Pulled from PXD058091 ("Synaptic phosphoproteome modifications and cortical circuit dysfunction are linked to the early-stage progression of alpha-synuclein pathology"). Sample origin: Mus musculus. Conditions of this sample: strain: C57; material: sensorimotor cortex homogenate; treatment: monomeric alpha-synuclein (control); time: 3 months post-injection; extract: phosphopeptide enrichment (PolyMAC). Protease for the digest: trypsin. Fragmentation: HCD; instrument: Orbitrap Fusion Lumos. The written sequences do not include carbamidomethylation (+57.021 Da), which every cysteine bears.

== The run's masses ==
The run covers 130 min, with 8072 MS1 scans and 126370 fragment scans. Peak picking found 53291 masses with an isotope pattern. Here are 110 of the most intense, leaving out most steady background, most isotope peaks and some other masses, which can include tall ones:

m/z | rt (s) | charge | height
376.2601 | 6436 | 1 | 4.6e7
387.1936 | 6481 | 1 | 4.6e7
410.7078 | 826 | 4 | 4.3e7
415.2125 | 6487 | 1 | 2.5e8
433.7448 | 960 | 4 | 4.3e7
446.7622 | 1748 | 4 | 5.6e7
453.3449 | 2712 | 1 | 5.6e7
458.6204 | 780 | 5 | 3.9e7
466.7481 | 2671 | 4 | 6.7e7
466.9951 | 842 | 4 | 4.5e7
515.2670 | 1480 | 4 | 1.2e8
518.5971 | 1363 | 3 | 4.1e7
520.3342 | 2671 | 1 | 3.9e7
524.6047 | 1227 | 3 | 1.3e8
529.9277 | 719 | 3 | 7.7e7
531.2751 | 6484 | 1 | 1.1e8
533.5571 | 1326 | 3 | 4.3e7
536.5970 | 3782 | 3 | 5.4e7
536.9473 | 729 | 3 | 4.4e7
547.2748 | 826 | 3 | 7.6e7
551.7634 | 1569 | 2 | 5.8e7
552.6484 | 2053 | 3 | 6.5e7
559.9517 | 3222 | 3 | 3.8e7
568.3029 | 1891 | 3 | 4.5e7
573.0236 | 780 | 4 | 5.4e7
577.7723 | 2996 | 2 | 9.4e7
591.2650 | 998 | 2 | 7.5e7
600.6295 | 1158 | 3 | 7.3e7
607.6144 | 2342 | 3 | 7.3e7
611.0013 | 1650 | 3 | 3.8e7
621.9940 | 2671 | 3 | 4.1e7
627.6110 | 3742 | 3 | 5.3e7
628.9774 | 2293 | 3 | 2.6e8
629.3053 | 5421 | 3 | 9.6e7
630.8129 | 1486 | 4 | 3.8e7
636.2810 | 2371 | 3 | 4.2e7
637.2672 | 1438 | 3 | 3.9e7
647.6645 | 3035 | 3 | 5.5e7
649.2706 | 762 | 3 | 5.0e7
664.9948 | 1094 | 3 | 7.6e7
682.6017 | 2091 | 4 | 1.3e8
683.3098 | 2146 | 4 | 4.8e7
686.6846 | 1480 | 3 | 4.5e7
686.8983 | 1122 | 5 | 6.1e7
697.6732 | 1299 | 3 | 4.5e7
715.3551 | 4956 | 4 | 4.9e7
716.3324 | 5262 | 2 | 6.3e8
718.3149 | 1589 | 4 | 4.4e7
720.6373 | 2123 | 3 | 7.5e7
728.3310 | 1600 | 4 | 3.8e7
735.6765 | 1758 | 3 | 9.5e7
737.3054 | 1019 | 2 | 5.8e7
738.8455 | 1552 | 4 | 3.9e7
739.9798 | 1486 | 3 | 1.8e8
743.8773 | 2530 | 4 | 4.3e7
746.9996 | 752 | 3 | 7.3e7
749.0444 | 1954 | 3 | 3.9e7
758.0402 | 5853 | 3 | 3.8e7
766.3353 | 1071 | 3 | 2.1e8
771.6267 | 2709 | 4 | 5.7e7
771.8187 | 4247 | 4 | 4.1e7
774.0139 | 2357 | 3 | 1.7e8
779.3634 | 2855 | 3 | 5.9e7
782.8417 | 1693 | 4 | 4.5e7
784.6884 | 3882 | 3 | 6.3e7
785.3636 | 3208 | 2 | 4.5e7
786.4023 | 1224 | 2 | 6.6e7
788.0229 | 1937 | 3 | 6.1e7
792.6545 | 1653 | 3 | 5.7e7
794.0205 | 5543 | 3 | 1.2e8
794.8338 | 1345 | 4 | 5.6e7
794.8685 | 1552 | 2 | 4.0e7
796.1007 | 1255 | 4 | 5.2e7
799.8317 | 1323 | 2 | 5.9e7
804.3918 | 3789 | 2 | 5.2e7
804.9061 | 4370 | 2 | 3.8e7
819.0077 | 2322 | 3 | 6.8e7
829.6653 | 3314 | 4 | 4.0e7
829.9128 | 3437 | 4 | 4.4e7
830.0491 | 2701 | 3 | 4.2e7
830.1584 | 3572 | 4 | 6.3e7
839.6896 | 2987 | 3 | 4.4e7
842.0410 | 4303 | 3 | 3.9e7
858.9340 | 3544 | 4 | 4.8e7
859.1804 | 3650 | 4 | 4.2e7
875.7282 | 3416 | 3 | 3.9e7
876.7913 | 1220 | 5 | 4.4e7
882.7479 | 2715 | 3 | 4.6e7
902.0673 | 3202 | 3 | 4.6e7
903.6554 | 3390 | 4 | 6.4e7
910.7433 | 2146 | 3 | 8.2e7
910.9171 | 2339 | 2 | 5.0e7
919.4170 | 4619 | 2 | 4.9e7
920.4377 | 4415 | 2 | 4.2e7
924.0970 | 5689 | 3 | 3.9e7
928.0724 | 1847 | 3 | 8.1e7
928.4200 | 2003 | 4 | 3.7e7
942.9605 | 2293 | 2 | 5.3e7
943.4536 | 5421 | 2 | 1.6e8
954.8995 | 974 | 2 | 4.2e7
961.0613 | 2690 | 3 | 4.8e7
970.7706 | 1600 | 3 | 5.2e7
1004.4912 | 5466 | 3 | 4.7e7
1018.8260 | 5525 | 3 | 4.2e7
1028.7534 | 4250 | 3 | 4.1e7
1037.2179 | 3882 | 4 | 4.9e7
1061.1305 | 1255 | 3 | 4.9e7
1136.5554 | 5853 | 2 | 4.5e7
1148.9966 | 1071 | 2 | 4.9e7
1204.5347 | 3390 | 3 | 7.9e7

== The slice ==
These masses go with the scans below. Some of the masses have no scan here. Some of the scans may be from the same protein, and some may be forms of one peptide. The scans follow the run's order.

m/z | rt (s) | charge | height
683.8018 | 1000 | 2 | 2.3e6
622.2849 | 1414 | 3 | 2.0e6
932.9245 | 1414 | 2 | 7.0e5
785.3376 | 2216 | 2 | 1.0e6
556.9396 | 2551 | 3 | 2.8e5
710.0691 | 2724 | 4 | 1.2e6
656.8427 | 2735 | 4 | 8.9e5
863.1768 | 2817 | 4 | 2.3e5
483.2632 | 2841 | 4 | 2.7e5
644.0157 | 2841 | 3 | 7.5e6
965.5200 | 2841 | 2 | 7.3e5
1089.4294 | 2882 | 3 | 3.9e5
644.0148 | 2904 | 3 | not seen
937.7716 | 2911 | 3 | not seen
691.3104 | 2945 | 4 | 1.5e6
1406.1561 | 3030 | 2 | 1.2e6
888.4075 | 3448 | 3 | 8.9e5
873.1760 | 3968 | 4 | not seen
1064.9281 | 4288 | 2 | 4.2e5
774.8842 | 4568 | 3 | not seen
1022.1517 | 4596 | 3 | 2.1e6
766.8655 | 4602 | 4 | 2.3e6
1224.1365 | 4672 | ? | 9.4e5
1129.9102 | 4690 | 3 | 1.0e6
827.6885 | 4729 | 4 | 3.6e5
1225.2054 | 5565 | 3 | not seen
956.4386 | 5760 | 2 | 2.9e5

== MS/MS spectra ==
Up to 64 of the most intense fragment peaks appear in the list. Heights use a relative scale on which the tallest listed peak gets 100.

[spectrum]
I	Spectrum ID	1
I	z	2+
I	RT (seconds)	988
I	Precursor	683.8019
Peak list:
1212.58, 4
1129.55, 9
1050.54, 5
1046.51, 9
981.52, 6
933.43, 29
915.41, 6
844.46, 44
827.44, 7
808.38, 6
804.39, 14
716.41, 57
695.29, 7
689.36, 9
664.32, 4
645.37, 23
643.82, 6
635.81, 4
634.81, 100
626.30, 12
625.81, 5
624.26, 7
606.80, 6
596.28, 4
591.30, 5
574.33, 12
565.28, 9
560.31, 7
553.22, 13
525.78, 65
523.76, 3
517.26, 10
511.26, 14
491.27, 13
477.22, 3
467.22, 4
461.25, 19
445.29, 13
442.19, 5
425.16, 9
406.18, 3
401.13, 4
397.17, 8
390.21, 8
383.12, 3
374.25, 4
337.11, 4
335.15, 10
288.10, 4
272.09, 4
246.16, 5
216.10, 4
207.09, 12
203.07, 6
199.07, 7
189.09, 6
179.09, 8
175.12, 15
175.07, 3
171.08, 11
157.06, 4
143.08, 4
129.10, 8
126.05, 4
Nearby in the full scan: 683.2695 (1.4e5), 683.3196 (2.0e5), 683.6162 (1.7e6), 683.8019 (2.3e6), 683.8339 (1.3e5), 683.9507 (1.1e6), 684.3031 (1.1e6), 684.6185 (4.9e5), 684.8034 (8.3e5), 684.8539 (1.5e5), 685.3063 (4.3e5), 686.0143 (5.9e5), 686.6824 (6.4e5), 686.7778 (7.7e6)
First choice: SMS(ph)HQAAIASQR
Est. probability: 0.98
Source protein: Vacuolar protein sorting-associated protein 26B (Vps26b, Q8C0E2)
Matched peaks:
175.12,y1 +R
390.21,y3 +SQ
461.25,y4 +A
574.33,y5 +I
645.37,y6 +A
716.41,y7 +A
844.46,y8 +Q
981.52,y9 +H
491.27,y9++
827.44,y8-NH3
1050.54,y10-H3PO4
525.78,y10-H3PO4++
591.30,y11-H3PO4++
288.10,b3-H3PO4
425.16,b4-H3PO4
553.22,b5-H3PO4
624.26,b6-H3PO4
695.29,b7-H3PO4
808.38,b8-H3PO4
634.81,p-H3PO4++
143.08,int AA
216.10,int SQ

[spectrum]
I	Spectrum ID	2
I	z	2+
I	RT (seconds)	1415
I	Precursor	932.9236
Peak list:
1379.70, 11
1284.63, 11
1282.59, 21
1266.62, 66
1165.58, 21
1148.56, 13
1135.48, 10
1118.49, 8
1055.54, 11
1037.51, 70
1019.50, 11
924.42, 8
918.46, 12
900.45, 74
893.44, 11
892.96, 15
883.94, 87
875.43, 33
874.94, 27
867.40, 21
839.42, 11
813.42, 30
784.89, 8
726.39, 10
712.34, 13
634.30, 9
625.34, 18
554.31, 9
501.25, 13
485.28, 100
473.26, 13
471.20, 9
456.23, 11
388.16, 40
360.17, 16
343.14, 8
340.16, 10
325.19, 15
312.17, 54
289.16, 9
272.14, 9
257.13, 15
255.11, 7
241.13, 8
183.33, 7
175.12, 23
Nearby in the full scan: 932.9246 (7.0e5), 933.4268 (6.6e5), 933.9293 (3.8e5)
First choice: AGAGMITQHSSTAS(ph)PVNR
Est. probability: 0.99
Source protein: SAFB-like transcription modulator (Sltm, Q8CH25)
Matched peaks:
175.12,y1 +R
289.16,y2 +N
485.28,y4 +PV
1135.48,y10
257.13,b4
388.16,b5 +M
501.25,b6 +I
867.40,b9 +TQH
272.14,y2-NH3
554.31,y5-H3PO4
625.34,y6-H3PO4
726.39,y7-H3PO4
813.42,y8-H3PO4
900.45,y9-H3PO4
1037.51,y10-H3PO4
1165.58,y11-H3PO4
1266.62,y12-H3PO4
1379.70,y13-H3PO4
712.34,b8-H2O
1282.59,b14-H3PO4
360.17,a5
473.26,a6
839.42,a9
883.94,p-H3PO4++
924.42,p-NH3++

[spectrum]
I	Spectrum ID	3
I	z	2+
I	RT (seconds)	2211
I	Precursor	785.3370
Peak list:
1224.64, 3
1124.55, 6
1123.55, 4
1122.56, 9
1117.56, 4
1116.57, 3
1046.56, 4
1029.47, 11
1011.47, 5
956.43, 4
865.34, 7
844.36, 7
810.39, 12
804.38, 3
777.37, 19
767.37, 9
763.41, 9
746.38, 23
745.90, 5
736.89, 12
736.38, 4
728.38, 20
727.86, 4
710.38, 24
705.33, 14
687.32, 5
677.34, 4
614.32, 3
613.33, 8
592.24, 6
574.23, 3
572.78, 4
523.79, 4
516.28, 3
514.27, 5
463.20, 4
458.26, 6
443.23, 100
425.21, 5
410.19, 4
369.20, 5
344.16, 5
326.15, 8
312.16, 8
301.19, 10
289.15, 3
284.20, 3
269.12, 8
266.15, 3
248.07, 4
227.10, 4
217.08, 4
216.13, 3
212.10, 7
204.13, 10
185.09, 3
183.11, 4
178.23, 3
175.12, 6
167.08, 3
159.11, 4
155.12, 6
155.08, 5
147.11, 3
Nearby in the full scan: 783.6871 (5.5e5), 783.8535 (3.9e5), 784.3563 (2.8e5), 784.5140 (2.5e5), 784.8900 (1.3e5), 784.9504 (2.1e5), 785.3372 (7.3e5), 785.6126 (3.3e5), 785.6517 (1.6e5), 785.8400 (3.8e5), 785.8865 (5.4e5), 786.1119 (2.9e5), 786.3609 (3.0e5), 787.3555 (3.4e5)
First choice: SCKSELPS(ph)SAPGGGGV
Est. probability: 0.45
Also possible: SCKSELPSS(ph)APGGGGV (0.45)
Source protein: FXYD domain-containing ion transport regulator 7 (Fxyd7, P59648)
Matched peaks under the best match:
289.15,y4
443.23,y6 +PG
514.27,y7 +A
865.34,y10 +PS(ph)S
248.07,b2 +SC
463.20,b4 +KS
592.24,b5 +E
705.33,b6 +L
767.37,y10-H3PO4
1224.64,y14-H3PO4
574.23,b5-H2O
687.32,b6-H2O
1029.47,b10-H3PO4
212.10,int PGG
269.12,int PGGG
326.15,int PGGGG
458.26,int KSEL

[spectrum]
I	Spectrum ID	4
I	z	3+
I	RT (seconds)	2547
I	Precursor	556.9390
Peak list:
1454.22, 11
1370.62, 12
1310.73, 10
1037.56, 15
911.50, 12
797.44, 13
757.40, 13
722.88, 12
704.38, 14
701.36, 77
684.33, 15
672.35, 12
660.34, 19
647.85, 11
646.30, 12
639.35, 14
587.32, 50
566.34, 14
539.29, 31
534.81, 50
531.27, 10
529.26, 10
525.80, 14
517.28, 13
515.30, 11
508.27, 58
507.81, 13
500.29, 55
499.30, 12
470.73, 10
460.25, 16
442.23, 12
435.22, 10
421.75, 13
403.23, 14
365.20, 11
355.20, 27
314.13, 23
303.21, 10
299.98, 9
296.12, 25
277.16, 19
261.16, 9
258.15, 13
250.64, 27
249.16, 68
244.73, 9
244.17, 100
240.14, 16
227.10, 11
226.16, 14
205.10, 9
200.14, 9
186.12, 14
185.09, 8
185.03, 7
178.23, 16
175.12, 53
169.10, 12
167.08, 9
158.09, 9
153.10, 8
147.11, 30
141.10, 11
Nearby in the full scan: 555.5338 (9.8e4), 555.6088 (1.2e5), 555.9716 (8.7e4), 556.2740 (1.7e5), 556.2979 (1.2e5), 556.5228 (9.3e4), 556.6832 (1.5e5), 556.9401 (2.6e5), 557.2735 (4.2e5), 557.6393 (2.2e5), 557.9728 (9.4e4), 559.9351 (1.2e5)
First choice: YIEKGS(ph)PLNSPLDR
Est. probability: 0.99
Source protein: Protein phosphatase 1 regulatory subunit 29 (Elfn2, Q68FM6)
Matched peaks:
175.12,y1 +R
403.23,y3 +LD
500.29,y4 +P
250.64,y4++
587.32,y5 +S
701.36,y6 +N
911.50,y8 +PL
277.16,b2 +YI
158.09,y1-NH3
684.33,y6-NH3
1037.56,y10-H3PO4
647.85,y12-H3PO4++
704.38,y13-H3PO4++
660.34,b6-H3PO4
757.40,b7-H3PO4
249.16,a2

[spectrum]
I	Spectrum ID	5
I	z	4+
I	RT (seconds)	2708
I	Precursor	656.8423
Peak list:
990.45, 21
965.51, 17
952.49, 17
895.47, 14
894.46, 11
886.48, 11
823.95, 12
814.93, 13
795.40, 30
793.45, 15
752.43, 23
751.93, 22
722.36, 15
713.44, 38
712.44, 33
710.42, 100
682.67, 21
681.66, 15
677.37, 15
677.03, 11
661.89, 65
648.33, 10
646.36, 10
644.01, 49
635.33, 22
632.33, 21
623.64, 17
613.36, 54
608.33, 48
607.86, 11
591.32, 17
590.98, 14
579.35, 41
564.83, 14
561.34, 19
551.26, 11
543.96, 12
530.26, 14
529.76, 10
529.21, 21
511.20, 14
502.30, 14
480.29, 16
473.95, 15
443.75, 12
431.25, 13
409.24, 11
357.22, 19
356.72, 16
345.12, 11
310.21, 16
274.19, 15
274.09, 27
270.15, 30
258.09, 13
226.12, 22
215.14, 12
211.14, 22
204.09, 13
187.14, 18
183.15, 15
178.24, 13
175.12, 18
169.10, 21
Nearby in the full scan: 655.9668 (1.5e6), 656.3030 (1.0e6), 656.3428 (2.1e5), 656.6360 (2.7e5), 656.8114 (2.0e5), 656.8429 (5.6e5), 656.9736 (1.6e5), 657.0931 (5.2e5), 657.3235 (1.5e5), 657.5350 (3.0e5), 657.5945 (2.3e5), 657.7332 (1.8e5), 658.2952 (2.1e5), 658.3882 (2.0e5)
First choice: PATPLVPCSTT(ph)PPPPPPRPPSRPK
Est. probability: 0.80
Source protein: SH3-containing GRB2-like protein 3-interacting protein 1 (Sgip1, Q8VD37), if the peptide is right
Matched peaks:
564.83,y10++
613.36,y11++ +P
409.24,y11+++
661.89,y12++ +P
710.42,y13++ +P
473.95,y13+++
682.67,y18+++
169.10,b2 +PA
270.15,b3 +T
480.29,b5 +PL
579.35,b6 +V
751.93,y14-H3PO4++
561.34,b6-H2O
310.21,int PLV
345.12,int PCS
752.43,y14-H3PO4++ M+1

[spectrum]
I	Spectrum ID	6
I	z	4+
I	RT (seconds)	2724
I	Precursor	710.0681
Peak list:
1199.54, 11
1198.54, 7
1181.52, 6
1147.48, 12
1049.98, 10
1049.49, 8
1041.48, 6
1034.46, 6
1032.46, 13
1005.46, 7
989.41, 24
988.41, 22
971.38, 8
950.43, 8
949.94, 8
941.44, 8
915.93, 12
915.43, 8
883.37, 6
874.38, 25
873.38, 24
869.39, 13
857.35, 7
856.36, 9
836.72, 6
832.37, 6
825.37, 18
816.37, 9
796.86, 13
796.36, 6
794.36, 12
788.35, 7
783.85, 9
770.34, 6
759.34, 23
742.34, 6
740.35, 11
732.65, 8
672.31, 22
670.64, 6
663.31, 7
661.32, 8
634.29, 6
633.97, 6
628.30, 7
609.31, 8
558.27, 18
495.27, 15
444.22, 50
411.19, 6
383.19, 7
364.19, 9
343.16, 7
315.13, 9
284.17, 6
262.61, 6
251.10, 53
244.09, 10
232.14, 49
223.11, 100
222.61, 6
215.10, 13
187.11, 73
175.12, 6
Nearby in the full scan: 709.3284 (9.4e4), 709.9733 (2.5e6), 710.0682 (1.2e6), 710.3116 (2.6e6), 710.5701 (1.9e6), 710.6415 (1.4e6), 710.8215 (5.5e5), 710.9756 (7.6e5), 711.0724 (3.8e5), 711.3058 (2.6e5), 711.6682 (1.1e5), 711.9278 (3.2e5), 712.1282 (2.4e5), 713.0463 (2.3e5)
First choice: DVQDAIAQS(ph)PEKEAKDYEMNPNHK
Est. probability: 0.99
Source protein: SAFB-like transcription modulator (Sltm, Q8CH25)
Matched peaks:
284.17,y2 +HK
495.27,y4 +PN
609.31,y5 +N
740.35,y6 +M
869.39,y7 +E
1032.46,y8 +Y
1147.48,y9 +D
915.43,y15++
732.65,y18+++ +AQS(ph)
770.34,y19+++ +I
832.37,y21+++ +DA
215.10,b2 +DV
343.16,b3 +Q
949.94,y16-H3PO4++
1049.49,y18-H3PO4++
1181.52,y20-H2O++
187.11,a2
315.13,int QDA
915.93,y15++ M+1

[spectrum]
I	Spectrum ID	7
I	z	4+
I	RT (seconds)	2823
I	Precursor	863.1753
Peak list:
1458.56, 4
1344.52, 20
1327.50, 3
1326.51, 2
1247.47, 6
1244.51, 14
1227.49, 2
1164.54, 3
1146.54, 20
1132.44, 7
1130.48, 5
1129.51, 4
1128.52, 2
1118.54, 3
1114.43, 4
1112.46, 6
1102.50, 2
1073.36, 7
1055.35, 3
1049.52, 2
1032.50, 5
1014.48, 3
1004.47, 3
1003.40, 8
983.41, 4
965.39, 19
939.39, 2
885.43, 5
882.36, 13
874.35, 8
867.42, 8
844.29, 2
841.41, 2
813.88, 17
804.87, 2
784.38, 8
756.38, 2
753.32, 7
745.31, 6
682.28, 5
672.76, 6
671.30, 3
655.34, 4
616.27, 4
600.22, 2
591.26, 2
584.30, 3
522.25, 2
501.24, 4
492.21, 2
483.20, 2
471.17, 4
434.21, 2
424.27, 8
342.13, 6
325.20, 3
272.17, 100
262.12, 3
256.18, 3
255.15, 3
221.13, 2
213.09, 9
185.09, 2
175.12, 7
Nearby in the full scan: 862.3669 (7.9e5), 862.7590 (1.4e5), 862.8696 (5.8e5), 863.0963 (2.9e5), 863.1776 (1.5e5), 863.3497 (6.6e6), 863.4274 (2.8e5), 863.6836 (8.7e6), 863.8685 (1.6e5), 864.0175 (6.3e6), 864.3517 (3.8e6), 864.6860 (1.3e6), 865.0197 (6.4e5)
First choice: unidentified

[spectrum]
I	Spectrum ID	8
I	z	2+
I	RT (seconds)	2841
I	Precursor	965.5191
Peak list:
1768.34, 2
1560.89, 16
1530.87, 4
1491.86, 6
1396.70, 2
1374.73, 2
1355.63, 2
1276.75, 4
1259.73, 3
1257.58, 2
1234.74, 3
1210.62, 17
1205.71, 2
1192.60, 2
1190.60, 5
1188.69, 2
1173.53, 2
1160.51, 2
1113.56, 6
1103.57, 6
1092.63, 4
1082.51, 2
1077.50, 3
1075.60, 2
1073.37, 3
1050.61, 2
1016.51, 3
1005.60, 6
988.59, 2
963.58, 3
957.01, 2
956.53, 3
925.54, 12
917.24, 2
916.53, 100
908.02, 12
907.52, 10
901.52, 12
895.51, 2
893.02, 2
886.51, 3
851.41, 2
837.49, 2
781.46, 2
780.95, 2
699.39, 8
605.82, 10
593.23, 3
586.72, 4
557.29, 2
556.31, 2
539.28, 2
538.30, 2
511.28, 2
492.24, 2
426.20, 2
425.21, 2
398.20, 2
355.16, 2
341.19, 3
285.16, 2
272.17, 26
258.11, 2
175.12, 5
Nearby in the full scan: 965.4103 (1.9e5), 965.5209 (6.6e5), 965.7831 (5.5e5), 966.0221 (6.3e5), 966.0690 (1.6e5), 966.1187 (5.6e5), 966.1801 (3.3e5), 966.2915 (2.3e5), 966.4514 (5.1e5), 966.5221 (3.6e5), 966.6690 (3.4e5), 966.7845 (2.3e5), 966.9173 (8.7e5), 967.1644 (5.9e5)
First choice: ASIGNIALSPSPVRKS(ph)PR
Est. probability: 0.85
Source protein: SH3-containing GRB2-like protein 3-interacting protein 1 (Sgip1, Q8VD37)
Matched peaks:
175.12,y1 +R
272.17,y2 +P
1103.57,y9
1190.60,y10 +S
1374.73,y12 +AL
556.31,b6
1491.86,b15
341.19,y3-H3PO4
1005.60,y9-H3PO4
1092.63,y10-H3PO4
1205.71,y11-H3PO4
1276.75,y12-H3PO4
837.49,y16-H3PO4++
425.21,b5-H2O
426.20,b5-NH3
538.30,b6-H2O
539.28,b6-NH3
1560.89,b16-H3PO4
780.95,b16-H3PO4++
916.53,p-H3PO4++
957.01,p-NH3++
285.16,int IGN
781.46,b16-H3PO4++ M+1

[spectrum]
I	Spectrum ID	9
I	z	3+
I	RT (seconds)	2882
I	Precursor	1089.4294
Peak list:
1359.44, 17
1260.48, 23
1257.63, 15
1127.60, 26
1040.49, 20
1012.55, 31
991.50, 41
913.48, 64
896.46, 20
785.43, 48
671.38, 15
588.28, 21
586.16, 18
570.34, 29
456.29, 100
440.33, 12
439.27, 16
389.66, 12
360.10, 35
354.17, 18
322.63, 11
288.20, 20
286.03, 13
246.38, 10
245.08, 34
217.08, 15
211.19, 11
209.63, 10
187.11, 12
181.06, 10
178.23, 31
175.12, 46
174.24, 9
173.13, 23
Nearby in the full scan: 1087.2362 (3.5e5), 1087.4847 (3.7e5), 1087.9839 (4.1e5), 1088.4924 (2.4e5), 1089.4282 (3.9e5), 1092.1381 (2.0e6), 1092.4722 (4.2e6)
First choice: APQQYS(ph)EDEDDYEDEDEDVQNTNPAIR via the M+1 peak
Est. probability: 0.80
Also possible: APQQYSEDEDDY(ph)EDEDEDVQNTNPAIR via the M+1 peak (0.10)
Source protein: Ubiquitin carboxyl-terminal hydrolase BAP1 (Bap1, Q99PU7)
Matched peaks under the best match:
175.12,y1 +R
288.20,y2 +I
456.29,y4 +PA
570.34,y5 +N
671.38,y6 +T
785.43,y7 +N
913.48,y8 +Q
1012.55,y9 +V
1127.60,y10 +D
588.28,b5
439.27,y4-NH3
896.46,y8-NH3
1260.48,b11-H3PO4
217.08,int ED-CO
245.08,int ED
354.17,int PQQ
360.10,int DED

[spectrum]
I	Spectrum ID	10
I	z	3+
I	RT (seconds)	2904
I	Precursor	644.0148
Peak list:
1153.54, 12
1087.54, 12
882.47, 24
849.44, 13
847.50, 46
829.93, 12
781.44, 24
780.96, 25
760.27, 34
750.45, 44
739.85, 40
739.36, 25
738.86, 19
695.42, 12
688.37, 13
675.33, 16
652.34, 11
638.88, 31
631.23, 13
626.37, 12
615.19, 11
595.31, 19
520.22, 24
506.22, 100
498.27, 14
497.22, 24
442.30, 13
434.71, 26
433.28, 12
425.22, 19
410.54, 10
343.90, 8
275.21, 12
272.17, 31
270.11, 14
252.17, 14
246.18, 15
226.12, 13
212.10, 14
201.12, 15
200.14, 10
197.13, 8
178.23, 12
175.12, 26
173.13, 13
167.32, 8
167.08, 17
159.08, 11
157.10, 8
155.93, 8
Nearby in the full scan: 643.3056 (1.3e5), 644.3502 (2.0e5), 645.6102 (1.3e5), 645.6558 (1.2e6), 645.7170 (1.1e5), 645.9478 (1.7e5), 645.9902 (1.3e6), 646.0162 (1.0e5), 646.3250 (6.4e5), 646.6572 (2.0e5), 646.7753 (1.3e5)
First choice: ASIGNIALSPSPVRKS(ph)PR
Est. probability: 0.40
Also possible: ASIGNIALS(ph)PSPVRKSPR (0.25); ASIGNIALSPS(ph)PVRKSPR (0.25)
Source protein: SH3-containing GRB2-like protein 3-interacting protein 1 (Sgip1, Q8VD37)
Matched peaks under the best match:
175.12,y1 +R
272.17,y2 +P
652.34,y11++
159.08,b2 +AS
829.93,b16++
638.88,y12-H3PO4++
695.42,y13-H3PO4++
425.22,b5-H2O
780.96,b16-H3PO4++

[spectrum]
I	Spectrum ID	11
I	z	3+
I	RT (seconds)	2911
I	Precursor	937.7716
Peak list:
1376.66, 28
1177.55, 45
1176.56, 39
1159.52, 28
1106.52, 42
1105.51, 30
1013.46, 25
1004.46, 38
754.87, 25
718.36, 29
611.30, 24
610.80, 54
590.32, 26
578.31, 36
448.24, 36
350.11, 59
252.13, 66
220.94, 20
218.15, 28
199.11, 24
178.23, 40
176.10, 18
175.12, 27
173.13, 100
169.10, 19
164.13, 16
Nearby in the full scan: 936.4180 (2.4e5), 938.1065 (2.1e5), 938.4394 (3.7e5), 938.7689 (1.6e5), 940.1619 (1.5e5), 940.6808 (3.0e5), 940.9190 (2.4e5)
First choice: TVPAT(ph)PPRTGS(ph)PLTVATGNDQAATEAK
Est. probability: 0.50
Also possible: T(ph)VPATPPRTGS(ph)PLTVATGNDQAATEAK (0.15); TVPATPPRT(ph)GS(ph)PLTVATGNDQAATEAK (0.10); T(ph)VPAT(ph)PPRTGSPLTVATGNDQAATEAK (0.10)
Source protein: SH3-containing GRB2-like protein 3-interacting protein 1 (Sgip1, Q8VD37)
Matched peaks under the best match:
218.15,y2 +AK
448.24,y4 +TE
590.32,y6 +AA
718.36,y7 +Q
1004.46,y10 +GND
1105.51,y11 +T
1176.56,y12 +A
1376.66,y14 +TV
1159.52,y12-NH3
173.13,a2
169.10,int PA
350.11,int PAT(ph)
1177.55,y12 M+1

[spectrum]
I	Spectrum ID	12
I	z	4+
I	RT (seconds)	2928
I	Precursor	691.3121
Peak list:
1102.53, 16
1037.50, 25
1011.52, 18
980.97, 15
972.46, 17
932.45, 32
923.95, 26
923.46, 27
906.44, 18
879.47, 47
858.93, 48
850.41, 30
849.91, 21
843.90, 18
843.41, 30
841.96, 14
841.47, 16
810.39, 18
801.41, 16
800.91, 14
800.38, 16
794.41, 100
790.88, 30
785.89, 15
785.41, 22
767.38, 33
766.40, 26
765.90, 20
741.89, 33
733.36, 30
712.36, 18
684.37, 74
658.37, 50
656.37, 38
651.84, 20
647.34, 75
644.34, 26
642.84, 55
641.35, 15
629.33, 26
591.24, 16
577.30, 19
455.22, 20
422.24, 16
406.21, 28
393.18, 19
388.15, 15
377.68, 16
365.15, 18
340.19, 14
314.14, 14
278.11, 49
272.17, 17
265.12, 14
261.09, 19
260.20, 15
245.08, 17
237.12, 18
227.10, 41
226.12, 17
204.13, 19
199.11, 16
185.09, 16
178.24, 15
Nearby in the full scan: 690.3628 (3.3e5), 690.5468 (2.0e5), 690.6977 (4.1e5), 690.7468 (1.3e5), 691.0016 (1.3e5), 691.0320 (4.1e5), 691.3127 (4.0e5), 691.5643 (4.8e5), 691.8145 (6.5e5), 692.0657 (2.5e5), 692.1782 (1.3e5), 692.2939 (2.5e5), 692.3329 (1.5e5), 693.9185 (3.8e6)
First choice: YNSPELDEEGYSIRPEEPGS(ph)TKGK
Est. probability: 0.55
Also possible: YNSPELDEEGYSIRPEEPGST(ph)KGK (0.40)
Source protein: SH3-containing GRB2-like protein 3-interacting protein 1 (Sgip1, Q8VD37)
Matched peaks under the best match:
204.13,y2 +GK
377.68,y7++
733.36,y13++
843.41,y15++ +GY
278.11,b2 +YN
365.15,b3 +S
591.24,b5 +PE
656.37,y7-H3PO4
785.41,y8-H3PO4
1011.52,y10-H3PO4
684.37,y13-H3PO4++
765.90,y14-H3PO4++
794.41,y15-H3PO4++
858.93,y16-H3PO4++
923.46,y17-H3PO4++
980.97,y18-H3PO4++
1037.50,y19-H3PO4++
261.09,b2-NH3
314.14,int SPE
340.19,int PEL
455.22,int PELD
766.40,y14-H3PO4++ M+1

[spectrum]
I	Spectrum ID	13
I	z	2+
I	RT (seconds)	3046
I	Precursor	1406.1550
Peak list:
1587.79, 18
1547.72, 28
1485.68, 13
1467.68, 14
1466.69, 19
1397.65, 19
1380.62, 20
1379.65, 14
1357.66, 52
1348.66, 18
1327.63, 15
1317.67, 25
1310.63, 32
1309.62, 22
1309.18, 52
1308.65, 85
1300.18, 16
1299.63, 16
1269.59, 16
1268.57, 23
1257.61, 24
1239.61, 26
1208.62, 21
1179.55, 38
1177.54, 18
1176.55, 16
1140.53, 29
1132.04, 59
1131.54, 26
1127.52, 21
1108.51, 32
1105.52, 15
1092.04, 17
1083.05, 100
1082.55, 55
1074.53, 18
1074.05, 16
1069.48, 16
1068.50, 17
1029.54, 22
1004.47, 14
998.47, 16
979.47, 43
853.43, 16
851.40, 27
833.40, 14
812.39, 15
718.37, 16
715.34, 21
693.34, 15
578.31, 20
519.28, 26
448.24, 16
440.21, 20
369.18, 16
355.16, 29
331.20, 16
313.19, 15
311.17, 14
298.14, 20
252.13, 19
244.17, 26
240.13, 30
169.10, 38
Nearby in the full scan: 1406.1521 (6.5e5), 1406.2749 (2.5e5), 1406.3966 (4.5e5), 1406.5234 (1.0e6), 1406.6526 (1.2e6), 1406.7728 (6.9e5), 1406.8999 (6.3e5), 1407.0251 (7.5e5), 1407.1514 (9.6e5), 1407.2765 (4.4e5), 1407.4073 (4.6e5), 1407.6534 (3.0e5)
First choice: T(ph)VPATPPRTGS(ph)PLTVATGNDQAATEAK
Est. probability: 0.75
Also possible: T(ph)VPATPPRTGSPLT(ph)VATGNDQAATEAK (0.05); T(ph)VPATPPRT(ph)GSPLTVATGNDQAATEAK (0.05)
Source protein: SH3-containing GRB2-like protein 3-interacting protein 1 (Sgip1, Q8VD37)
Matched peaks under the best match:
448.24,y4
519.28,y5 +A
718.37,y7 +QA
833.40,y8 +D
1004.47,y10 +GN
1105.52,y11 +T
1176.55,y12 +A
1131.54,y22++
1257.61,y13-H2O
1082.55,y22-H3PO4++
1127.52,b11-H3PO4
998.47,b20-H3PO4++
1083.05,y22-H3PO4++ M+1
1132.04,y22++ M+1
1177.54,y12 M+1

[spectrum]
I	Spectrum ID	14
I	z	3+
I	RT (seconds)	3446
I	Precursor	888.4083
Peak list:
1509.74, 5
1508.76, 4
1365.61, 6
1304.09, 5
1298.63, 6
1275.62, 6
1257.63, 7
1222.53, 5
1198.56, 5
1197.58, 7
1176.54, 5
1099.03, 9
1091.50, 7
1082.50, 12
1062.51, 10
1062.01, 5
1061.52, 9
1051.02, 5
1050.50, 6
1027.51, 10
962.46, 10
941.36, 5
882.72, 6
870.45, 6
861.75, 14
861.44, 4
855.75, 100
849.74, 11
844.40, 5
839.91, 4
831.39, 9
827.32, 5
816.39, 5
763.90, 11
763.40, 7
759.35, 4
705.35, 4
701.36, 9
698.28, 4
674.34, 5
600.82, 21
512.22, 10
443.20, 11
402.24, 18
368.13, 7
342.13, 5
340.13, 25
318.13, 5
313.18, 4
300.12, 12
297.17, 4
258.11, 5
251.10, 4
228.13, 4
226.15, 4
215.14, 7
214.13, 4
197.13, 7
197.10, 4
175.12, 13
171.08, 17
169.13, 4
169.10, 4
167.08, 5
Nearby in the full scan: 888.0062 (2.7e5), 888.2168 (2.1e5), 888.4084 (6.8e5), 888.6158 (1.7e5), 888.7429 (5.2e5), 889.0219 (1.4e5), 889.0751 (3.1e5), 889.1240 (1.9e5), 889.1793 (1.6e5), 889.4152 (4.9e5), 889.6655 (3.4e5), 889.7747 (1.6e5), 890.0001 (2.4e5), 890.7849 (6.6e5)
First choice: GRNDS(ph)GEENVPLDLTREPSDNLR
Est. probability: 0.99
Source protein: Rapamycin-insensitive companion of mTOR (Rictor, Q6QI06)
Matched peaks:
175.12,y1 +R
402.24,y3 +NL
701.36,y6 +PSD
600.82,y10++
763.40,y13++ +PLD
1027.51,y18++
214.13,b2 +GR
443.20,b4 +ND
1298.63,y11-NH3
1508.76,y13-NH3
861.44,y15-NH3++
1062.01,y19-H3PO4++
197.10,b2-NH3
512.22,b5-H3PO4
698.28,b7-H3PO4
827.32,b8-H3PO4
941.36,b9-H3PO4
1082.50,b20-H3PO4++
855.75,p-H3PO4+++
882.72,p-NH3+++
169.13,int VP-CO
197.13,int VP
215.14,int LT
228.13,int NL
300.12,int PSD
763.90,y13++ M+1
1062.51,y19-H3PO4++ M+1

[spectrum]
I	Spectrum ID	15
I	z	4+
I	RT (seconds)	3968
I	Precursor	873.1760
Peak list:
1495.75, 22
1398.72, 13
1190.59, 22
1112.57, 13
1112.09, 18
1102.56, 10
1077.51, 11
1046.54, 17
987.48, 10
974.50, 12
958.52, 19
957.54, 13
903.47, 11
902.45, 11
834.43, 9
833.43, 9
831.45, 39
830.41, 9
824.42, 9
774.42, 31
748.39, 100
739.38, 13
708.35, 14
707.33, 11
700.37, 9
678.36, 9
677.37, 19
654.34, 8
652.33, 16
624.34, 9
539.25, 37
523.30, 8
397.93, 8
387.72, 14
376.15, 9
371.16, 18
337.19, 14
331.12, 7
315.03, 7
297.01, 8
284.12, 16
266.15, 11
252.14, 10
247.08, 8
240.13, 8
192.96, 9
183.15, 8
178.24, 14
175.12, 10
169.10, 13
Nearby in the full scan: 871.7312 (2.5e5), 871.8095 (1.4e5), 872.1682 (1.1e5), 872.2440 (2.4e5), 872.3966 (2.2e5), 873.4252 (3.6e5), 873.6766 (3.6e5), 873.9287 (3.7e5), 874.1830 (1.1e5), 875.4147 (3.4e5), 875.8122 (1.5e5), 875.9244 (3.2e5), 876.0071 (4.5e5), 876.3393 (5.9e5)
First choice: EQVVT(ph)PPAASDIPADSPAPAPPGPTGSAGPPGPPGPR
Est. probability: 0.45
Also possible: EQVVTPPAASDIPADS(ph)PAPAPPGPTGSAGPPGPPGPR (0.25); EQVVTPPAAS(ph)DIPADSPAPAPPGPTGSAGPPGPPGPR (0.15)
Source protein: SH3-containing GRB2-like protein 3-interacting protein 1 (Sgip1, Q8VD37)
Matched peaks under the best match:
175.12,y1 +R
523.30,y5
677.37,y7 +PG
774.42,y8 +P
387.72,y8++
831.45,y9 +G
1046.54,y12 +GSA
1398.72,y16
1495.75,y17 +P
748.39,y17++
739.38,y17-H2O++
1077.51,b11-H3PO4
1190.59,b12-H3PO4
169.10,int PA
240.13,int PAA
252.14,int PPG
266.15,int PPA
284.12,int PAD
337.19,int PPAA
371.16,int PADS
539.25,int PPAASD

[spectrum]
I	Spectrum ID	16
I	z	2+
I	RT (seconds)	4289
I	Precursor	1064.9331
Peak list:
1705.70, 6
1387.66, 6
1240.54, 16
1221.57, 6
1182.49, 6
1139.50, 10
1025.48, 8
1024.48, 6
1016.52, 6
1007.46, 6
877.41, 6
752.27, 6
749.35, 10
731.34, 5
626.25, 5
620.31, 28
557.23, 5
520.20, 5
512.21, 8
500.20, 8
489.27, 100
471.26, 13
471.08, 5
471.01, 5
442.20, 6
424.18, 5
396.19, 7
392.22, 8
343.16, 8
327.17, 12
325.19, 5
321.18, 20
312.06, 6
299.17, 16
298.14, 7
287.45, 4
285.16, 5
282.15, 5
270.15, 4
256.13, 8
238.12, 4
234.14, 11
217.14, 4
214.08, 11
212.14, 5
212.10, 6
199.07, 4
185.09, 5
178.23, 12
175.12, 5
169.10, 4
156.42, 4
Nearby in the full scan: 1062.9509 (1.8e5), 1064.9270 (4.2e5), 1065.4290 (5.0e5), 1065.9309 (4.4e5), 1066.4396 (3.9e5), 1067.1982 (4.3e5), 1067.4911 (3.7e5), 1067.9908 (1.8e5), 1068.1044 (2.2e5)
First choice: SGS(ph)IDDSFTDFQEMPASSK
Est. probability: 0.65
Also possible: S(ph)GSIDDSFTDFQEMPASSK (0.25)
Source protein: Synergin gamma (Synrg, Q5SV85)
Matched peaks under the best match:
234.14,y2 +SK
321.18,y3 +S
392.22,y4 +A
489.27,y5 +P
620.31,y6 +M
749.35,y7 +E
877.41,y8 +Q
1024.48,y9 +F
1139.50,y10 +D
1240.54,y11 +T
312.06,b3 +SGS(ph)
471.26,y5-H2O
731.34,y7-H2O
1007.46,y9-NH3
214.08,b3-H3PO4
327.17,b4-H3PO4
442.20,b5-H3PO4
557.23,b6-H3PO4
169.10,int PA
256.13,int PAS
343.16,int PASS
520.20,int DFQE

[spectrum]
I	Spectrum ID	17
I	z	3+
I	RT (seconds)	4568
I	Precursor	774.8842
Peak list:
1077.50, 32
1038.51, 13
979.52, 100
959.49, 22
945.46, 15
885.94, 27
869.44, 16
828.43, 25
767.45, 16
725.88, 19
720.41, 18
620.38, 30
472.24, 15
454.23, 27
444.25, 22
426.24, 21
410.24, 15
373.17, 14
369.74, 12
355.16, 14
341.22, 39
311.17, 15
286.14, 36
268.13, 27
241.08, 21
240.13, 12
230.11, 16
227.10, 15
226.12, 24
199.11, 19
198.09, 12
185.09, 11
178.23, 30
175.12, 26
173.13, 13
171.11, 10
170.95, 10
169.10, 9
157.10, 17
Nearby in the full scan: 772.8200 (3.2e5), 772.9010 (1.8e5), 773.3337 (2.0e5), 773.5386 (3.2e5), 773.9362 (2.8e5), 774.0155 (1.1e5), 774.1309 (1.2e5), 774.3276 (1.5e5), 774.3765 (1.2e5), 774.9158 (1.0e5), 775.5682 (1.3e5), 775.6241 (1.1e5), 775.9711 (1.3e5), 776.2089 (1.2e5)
First choice: not identified

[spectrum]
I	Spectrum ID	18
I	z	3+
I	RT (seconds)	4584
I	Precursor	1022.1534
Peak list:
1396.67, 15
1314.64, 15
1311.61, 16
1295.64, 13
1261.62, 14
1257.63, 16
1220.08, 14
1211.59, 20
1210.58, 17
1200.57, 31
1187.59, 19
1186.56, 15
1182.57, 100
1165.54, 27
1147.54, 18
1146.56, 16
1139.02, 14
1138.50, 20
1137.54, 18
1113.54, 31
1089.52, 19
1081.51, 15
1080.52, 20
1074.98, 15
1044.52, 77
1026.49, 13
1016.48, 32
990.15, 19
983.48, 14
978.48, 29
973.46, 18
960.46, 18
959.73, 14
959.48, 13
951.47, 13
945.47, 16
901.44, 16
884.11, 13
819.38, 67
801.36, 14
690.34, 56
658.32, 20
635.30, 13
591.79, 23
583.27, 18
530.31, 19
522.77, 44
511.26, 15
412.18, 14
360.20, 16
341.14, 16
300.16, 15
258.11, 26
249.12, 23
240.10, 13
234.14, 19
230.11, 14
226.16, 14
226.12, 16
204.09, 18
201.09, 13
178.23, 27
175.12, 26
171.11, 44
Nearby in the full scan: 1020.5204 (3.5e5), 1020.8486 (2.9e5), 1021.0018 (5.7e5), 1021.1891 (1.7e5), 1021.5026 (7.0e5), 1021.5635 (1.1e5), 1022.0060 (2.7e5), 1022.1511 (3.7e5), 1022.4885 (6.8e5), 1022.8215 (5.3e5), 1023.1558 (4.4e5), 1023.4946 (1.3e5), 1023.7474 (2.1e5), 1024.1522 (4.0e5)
First choice: VAEQTFIKDDYLETLSS(ph)PKECGLGQR
Est. probability: 0.90
Source protein: SH3-containing GRB2-like protein 3-interacting protein 1 (Sgip1, Q8VD37)
Matched peaks:
175.12,y1 +R
360.20,y3 +GQ
530.31,y5 +GL
690.34,y6 +C
819.38,y7 +E
1044.52,y9 +PK
522.77,y9++
1138.50,y19++
171.11,b2 +VA
300.16,b3 +E
801.36,y7-H2O
1113.54,y10-H3PO4
1200.57,y11-H3PO4
1089.52,y19-H3PO4++
1186.56,y20-NH3++
511.26,b5-H2O
658.32,b6-H2O
1396.67,b25-H3PO4++
1016.48,p-NH3+++
201.09,int AE
226.16,int PK
230.11,int QT
240.10,int EQ-H2O
249.12,int TF
258.11,int EQ

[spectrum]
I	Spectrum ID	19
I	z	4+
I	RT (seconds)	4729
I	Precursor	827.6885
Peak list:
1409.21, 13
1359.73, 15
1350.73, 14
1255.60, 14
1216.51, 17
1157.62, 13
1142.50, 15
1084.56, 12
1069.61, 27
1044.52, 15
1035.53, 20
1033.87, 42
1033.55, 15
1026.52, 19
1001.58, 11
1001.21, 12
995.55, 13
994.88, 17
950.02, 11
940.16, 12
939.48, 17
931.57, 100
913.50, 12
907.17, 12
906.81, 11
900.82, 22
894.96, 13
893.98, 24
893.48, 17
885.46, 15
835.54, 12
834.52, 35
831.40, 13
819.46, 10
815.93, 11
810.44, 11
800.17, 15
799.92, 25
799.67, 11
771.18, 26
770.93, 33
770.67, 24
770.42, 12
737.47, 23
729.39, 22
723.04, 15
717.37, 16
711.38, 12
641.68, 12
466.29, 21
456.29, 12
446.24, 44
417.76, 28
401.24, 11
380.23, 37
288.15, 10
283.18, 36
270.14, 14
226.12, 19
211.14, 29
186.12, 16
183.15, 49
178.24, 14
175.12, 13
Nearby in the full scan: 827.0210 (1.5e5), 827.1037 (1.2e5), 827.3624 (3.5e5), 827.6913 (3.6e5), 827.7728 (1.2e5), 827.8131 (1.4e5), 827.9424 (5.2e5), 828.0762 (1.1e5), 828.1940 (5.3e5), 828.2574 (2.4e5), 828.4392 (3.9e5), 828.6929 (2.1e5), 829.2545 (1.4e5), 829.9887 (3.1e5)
First choice: LPPGKPGVGDVSRPFSPPIHSSS(ph)PPPIAPLAR
Est. probability: 0.35
Also possible: LPPGKPGVGDVSRPFSPPIHS(ph)SSPPPIAPLAR (0.30); LPPGKPGVGDVSRPFSPPIHSS(ph)SPPPIAPLAR (0.20)
Source protein: SH3-containing GRB2-like protein 3-interacting protein 1 (Sgip1, Q8VD37)
Matched peaks under the best match:
175.12,y1 +R
456.29,y4 +PLA
737.47,y7 +PIA
834.52,y8 +P
417.76,y8++
931.57,y9 +P
466.29,y9++
211.14,b2 +LP
893.48,b18++
950.02,b19++ +I
1255.60,y12-NH3
183.15,a2
283.18,int PGK
380.23,int PPGK
893.98,b18++ M+1

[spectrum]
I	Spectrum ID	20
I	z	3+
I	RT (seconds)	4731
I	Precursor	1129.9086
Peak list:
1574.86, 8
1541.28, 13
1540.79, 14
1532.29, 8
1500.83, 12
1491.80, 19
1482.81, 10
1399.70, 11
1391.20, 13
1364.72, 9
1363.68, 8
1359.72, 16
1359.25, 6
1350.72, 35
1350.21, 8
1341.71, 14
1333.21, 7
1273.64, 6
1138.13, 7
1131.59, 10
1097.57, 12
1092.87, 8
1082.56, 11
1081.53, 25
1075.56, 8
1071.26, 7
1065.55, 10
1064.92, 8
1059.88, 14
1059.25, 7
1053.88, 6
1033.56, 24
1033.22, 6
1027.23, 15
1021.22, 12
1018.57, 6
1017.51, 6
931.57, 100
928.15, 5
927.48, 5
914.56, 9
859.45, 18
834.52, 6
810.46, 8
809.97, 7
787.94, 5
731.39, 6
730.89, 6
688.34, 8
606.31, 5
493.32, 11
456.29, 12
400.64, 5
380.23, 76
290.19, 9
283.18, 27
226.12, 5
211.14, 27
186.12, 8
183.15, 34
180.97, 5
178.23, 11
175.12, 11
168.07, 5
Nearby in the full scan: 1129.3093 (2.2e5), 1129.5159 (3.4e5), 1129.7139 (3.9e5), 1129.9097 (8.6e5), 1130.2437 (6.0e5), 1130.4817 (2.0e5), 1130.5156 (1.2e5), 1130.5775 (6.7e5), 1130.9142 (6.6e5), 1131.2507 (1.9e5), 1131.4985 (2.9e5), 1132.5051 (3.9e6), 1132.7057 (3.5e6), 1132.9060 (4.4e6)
First choice: LPPGKPGVGDVSRPFSPPIHS(ph)SS(ph)PPPIAPLAR
Est. probability: 0.40
Also possible: LPPGKPGVGDVSRPFSPPIHSS(ph)S(ph)PPPIAPLAR (0.35); LPPGKPGVGDVSRPFSPPIHS(ph)S(ph)SPPPIAPLAR (0.05)
Source protein: SH3-containing GRB2-like protein 3-interacting protein 1 (Sgip1, Q8VD37), if the peptide is right
Matched peaks under the best match:
175.12,y1 +R
456.29,y4 +PLA
834.52,y8
931.57,y9 +P
1399.70,y26++
211.14,b2 +LP
493.32,b5 +PGK
1018.57,b20++
914.56,y9-NH3
1081.53,y10-NH3
290.19,b3-H2O
1574.86,b16-NH3
183.15,a2
283.18,int PGK
380.23,int PPGK

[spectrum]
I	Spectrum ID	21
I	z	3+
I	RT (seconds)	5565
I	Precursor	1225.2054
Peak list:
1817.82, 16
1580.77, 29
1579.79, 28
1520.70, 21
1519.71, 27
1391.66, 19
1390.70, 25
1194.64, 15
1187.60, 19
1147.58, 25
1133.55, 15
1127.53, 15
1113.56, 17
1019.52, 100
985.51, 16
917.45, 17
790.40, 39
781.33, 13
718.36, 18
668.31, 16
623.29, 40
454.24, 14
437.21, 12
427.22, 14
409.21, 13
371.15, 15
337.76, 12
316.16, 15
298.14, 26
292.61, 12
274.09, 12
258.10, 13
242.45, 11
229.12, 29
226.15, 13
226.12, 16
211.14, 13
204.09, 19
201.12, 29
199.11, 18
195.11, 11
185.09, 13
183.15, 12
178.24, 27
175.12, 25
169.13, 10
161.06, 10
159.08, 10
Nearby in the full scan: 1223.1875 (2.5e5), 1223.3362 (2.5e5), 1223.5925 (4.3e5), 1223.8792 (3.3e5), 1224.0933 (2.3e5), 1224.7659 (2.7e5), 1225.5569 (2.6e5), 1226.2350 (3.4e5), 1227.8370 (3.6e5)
First choice: no reliable match

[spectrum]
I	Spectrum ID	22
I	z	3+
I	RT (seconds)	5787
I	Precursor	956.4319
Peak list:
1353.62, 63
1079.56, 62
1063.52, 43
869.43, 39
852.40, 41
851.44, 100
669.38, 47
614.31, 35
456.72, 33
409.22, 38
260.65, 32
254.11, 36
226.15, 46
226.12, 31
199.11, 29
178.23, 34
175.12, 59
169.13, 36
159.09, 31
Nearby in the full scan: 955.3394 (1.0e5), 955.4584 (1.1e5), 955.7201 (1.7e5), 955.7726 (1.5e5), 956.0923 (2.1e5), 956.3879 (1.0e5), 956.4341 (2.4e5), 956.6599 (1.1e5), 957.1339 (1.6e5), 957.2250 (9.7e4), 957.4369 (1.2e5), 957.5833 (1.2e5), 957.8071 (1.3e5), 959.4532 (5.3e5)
First choice: not identified

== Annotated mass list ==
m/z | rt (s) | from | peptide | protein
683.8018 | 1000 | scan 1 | SMS(ph)HQAAIASQR | Vps26b
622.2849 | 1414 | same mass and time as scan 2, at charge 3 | AGAGMITQHSSTAS(ph)PVNR | Sltm
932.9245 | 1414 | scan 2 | AGAGMITQHSSTAS(ph)PVNR | Sltm
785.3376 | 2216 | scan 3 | SCKSELPS(ph)SAPGGGGV (site uncertain) | Fxyd7
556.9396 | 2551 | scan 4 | YIEKGS(ph)PLNSPLDR | Elfn2
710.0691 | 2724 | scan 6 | DVQDAIAQS(ph)PEKEAKDYEMNPNHK | Sltm
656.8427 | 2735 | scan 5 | PATPLVPCSTT(ph)PPPPPPRPPSRPK (uncertain) | Sgip1, if the peptide is right
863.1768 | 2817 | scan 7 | unlabelled | -
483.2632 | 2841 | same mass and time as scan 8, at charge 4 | ASIGNIALSPSPVRKS(ph)PR | Sgip1
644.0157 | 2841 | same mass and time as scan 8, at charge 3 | ASIGNIALSPSPVRKS(ph)PR | Sgip1
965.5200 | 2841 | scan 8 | ASIGNIALSPSPVRKS(ph)PR | Sgip1
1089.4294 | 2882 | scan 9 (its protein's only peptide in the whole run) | APQQYS(ph)EDEDDYEDEDEDVQNTNPAIR via the M+1 peak (site uncertain) | Bap1 (rests on one peptide)
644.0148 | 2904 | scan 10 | ASIGNIALSPSPVRKS(ph)PR (site uncertain) | Sgip1
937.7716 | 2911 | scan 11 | TVPAT(ph)PPRTGS(ph)PLTVATGNDQAATEAK (site uncertain) | Sgip1
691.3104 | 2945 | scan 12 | YNSPELDEEGYSIRPEEPGS(ph)TKGK (site uncertain) | Sgip1
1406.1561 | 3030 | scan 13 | T(ph)VPATPPRTGS(ph)PLTVATGNDQAATEAK (site uncertain) | Sgip1
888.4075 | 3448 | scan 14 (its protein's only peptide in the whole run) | GRNDS(ph)GEENVPLDLTREPSDNLR | Rictor (rests on one peptide)
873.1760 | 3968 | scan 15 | EQVVT(ph)PPAASDIPADSPAPAPPGPTGSAGPPGPPGPR (site uncertain) | Sgip1
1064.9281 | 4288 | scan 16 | SGS(ph)IDDSFTDFQEMPASSK (site uncertain) | Synrg
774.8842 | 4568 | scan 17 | unlabelled | -
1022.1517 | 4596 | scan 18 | VAEQTFIKDDYLETLSS(ph)PKECGLGQR | Sgip1
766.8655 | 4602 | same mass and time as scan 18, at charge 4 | VAEQTFIKDDYLETLSS(ph)PKECGLGQR | Sgip1
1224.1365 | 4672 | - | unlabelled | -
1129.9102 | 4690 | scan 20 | LPPGKPGVGDVSRPFSPPIHS(ph)SS(ph)PPPIAPLAR (only a guess) | Sgip1, if the peptide is right
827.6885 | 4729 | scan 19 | LPPGKPGVGDVSRPFSPPIHSSS(ph)PPPIAPLAR (site uncertain) | Sgip1
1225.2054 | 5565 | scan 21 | unlabelled | -
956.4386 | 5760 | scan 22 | unlabelled | -

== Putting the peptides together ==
- Scans 2 and 6: 2 peptides of SAFB-like transcription modulator (Sltm, Q8CH25). These scans cover residues 281-304 and 986-1003 of its 1031 residues.
- Scans 8, 10, 11, 12, 13, 15, 18 and 19: 6 peptides of SH3-containing GRB2-like protein 3-interacting protein 1 (Sgip1, Q8VD37). These scans cover residues 76-99, 141-158, 255-281, 331-367, 382-407 and 469-500 of its 806 residues. Scans 5 and 20 may belong here too.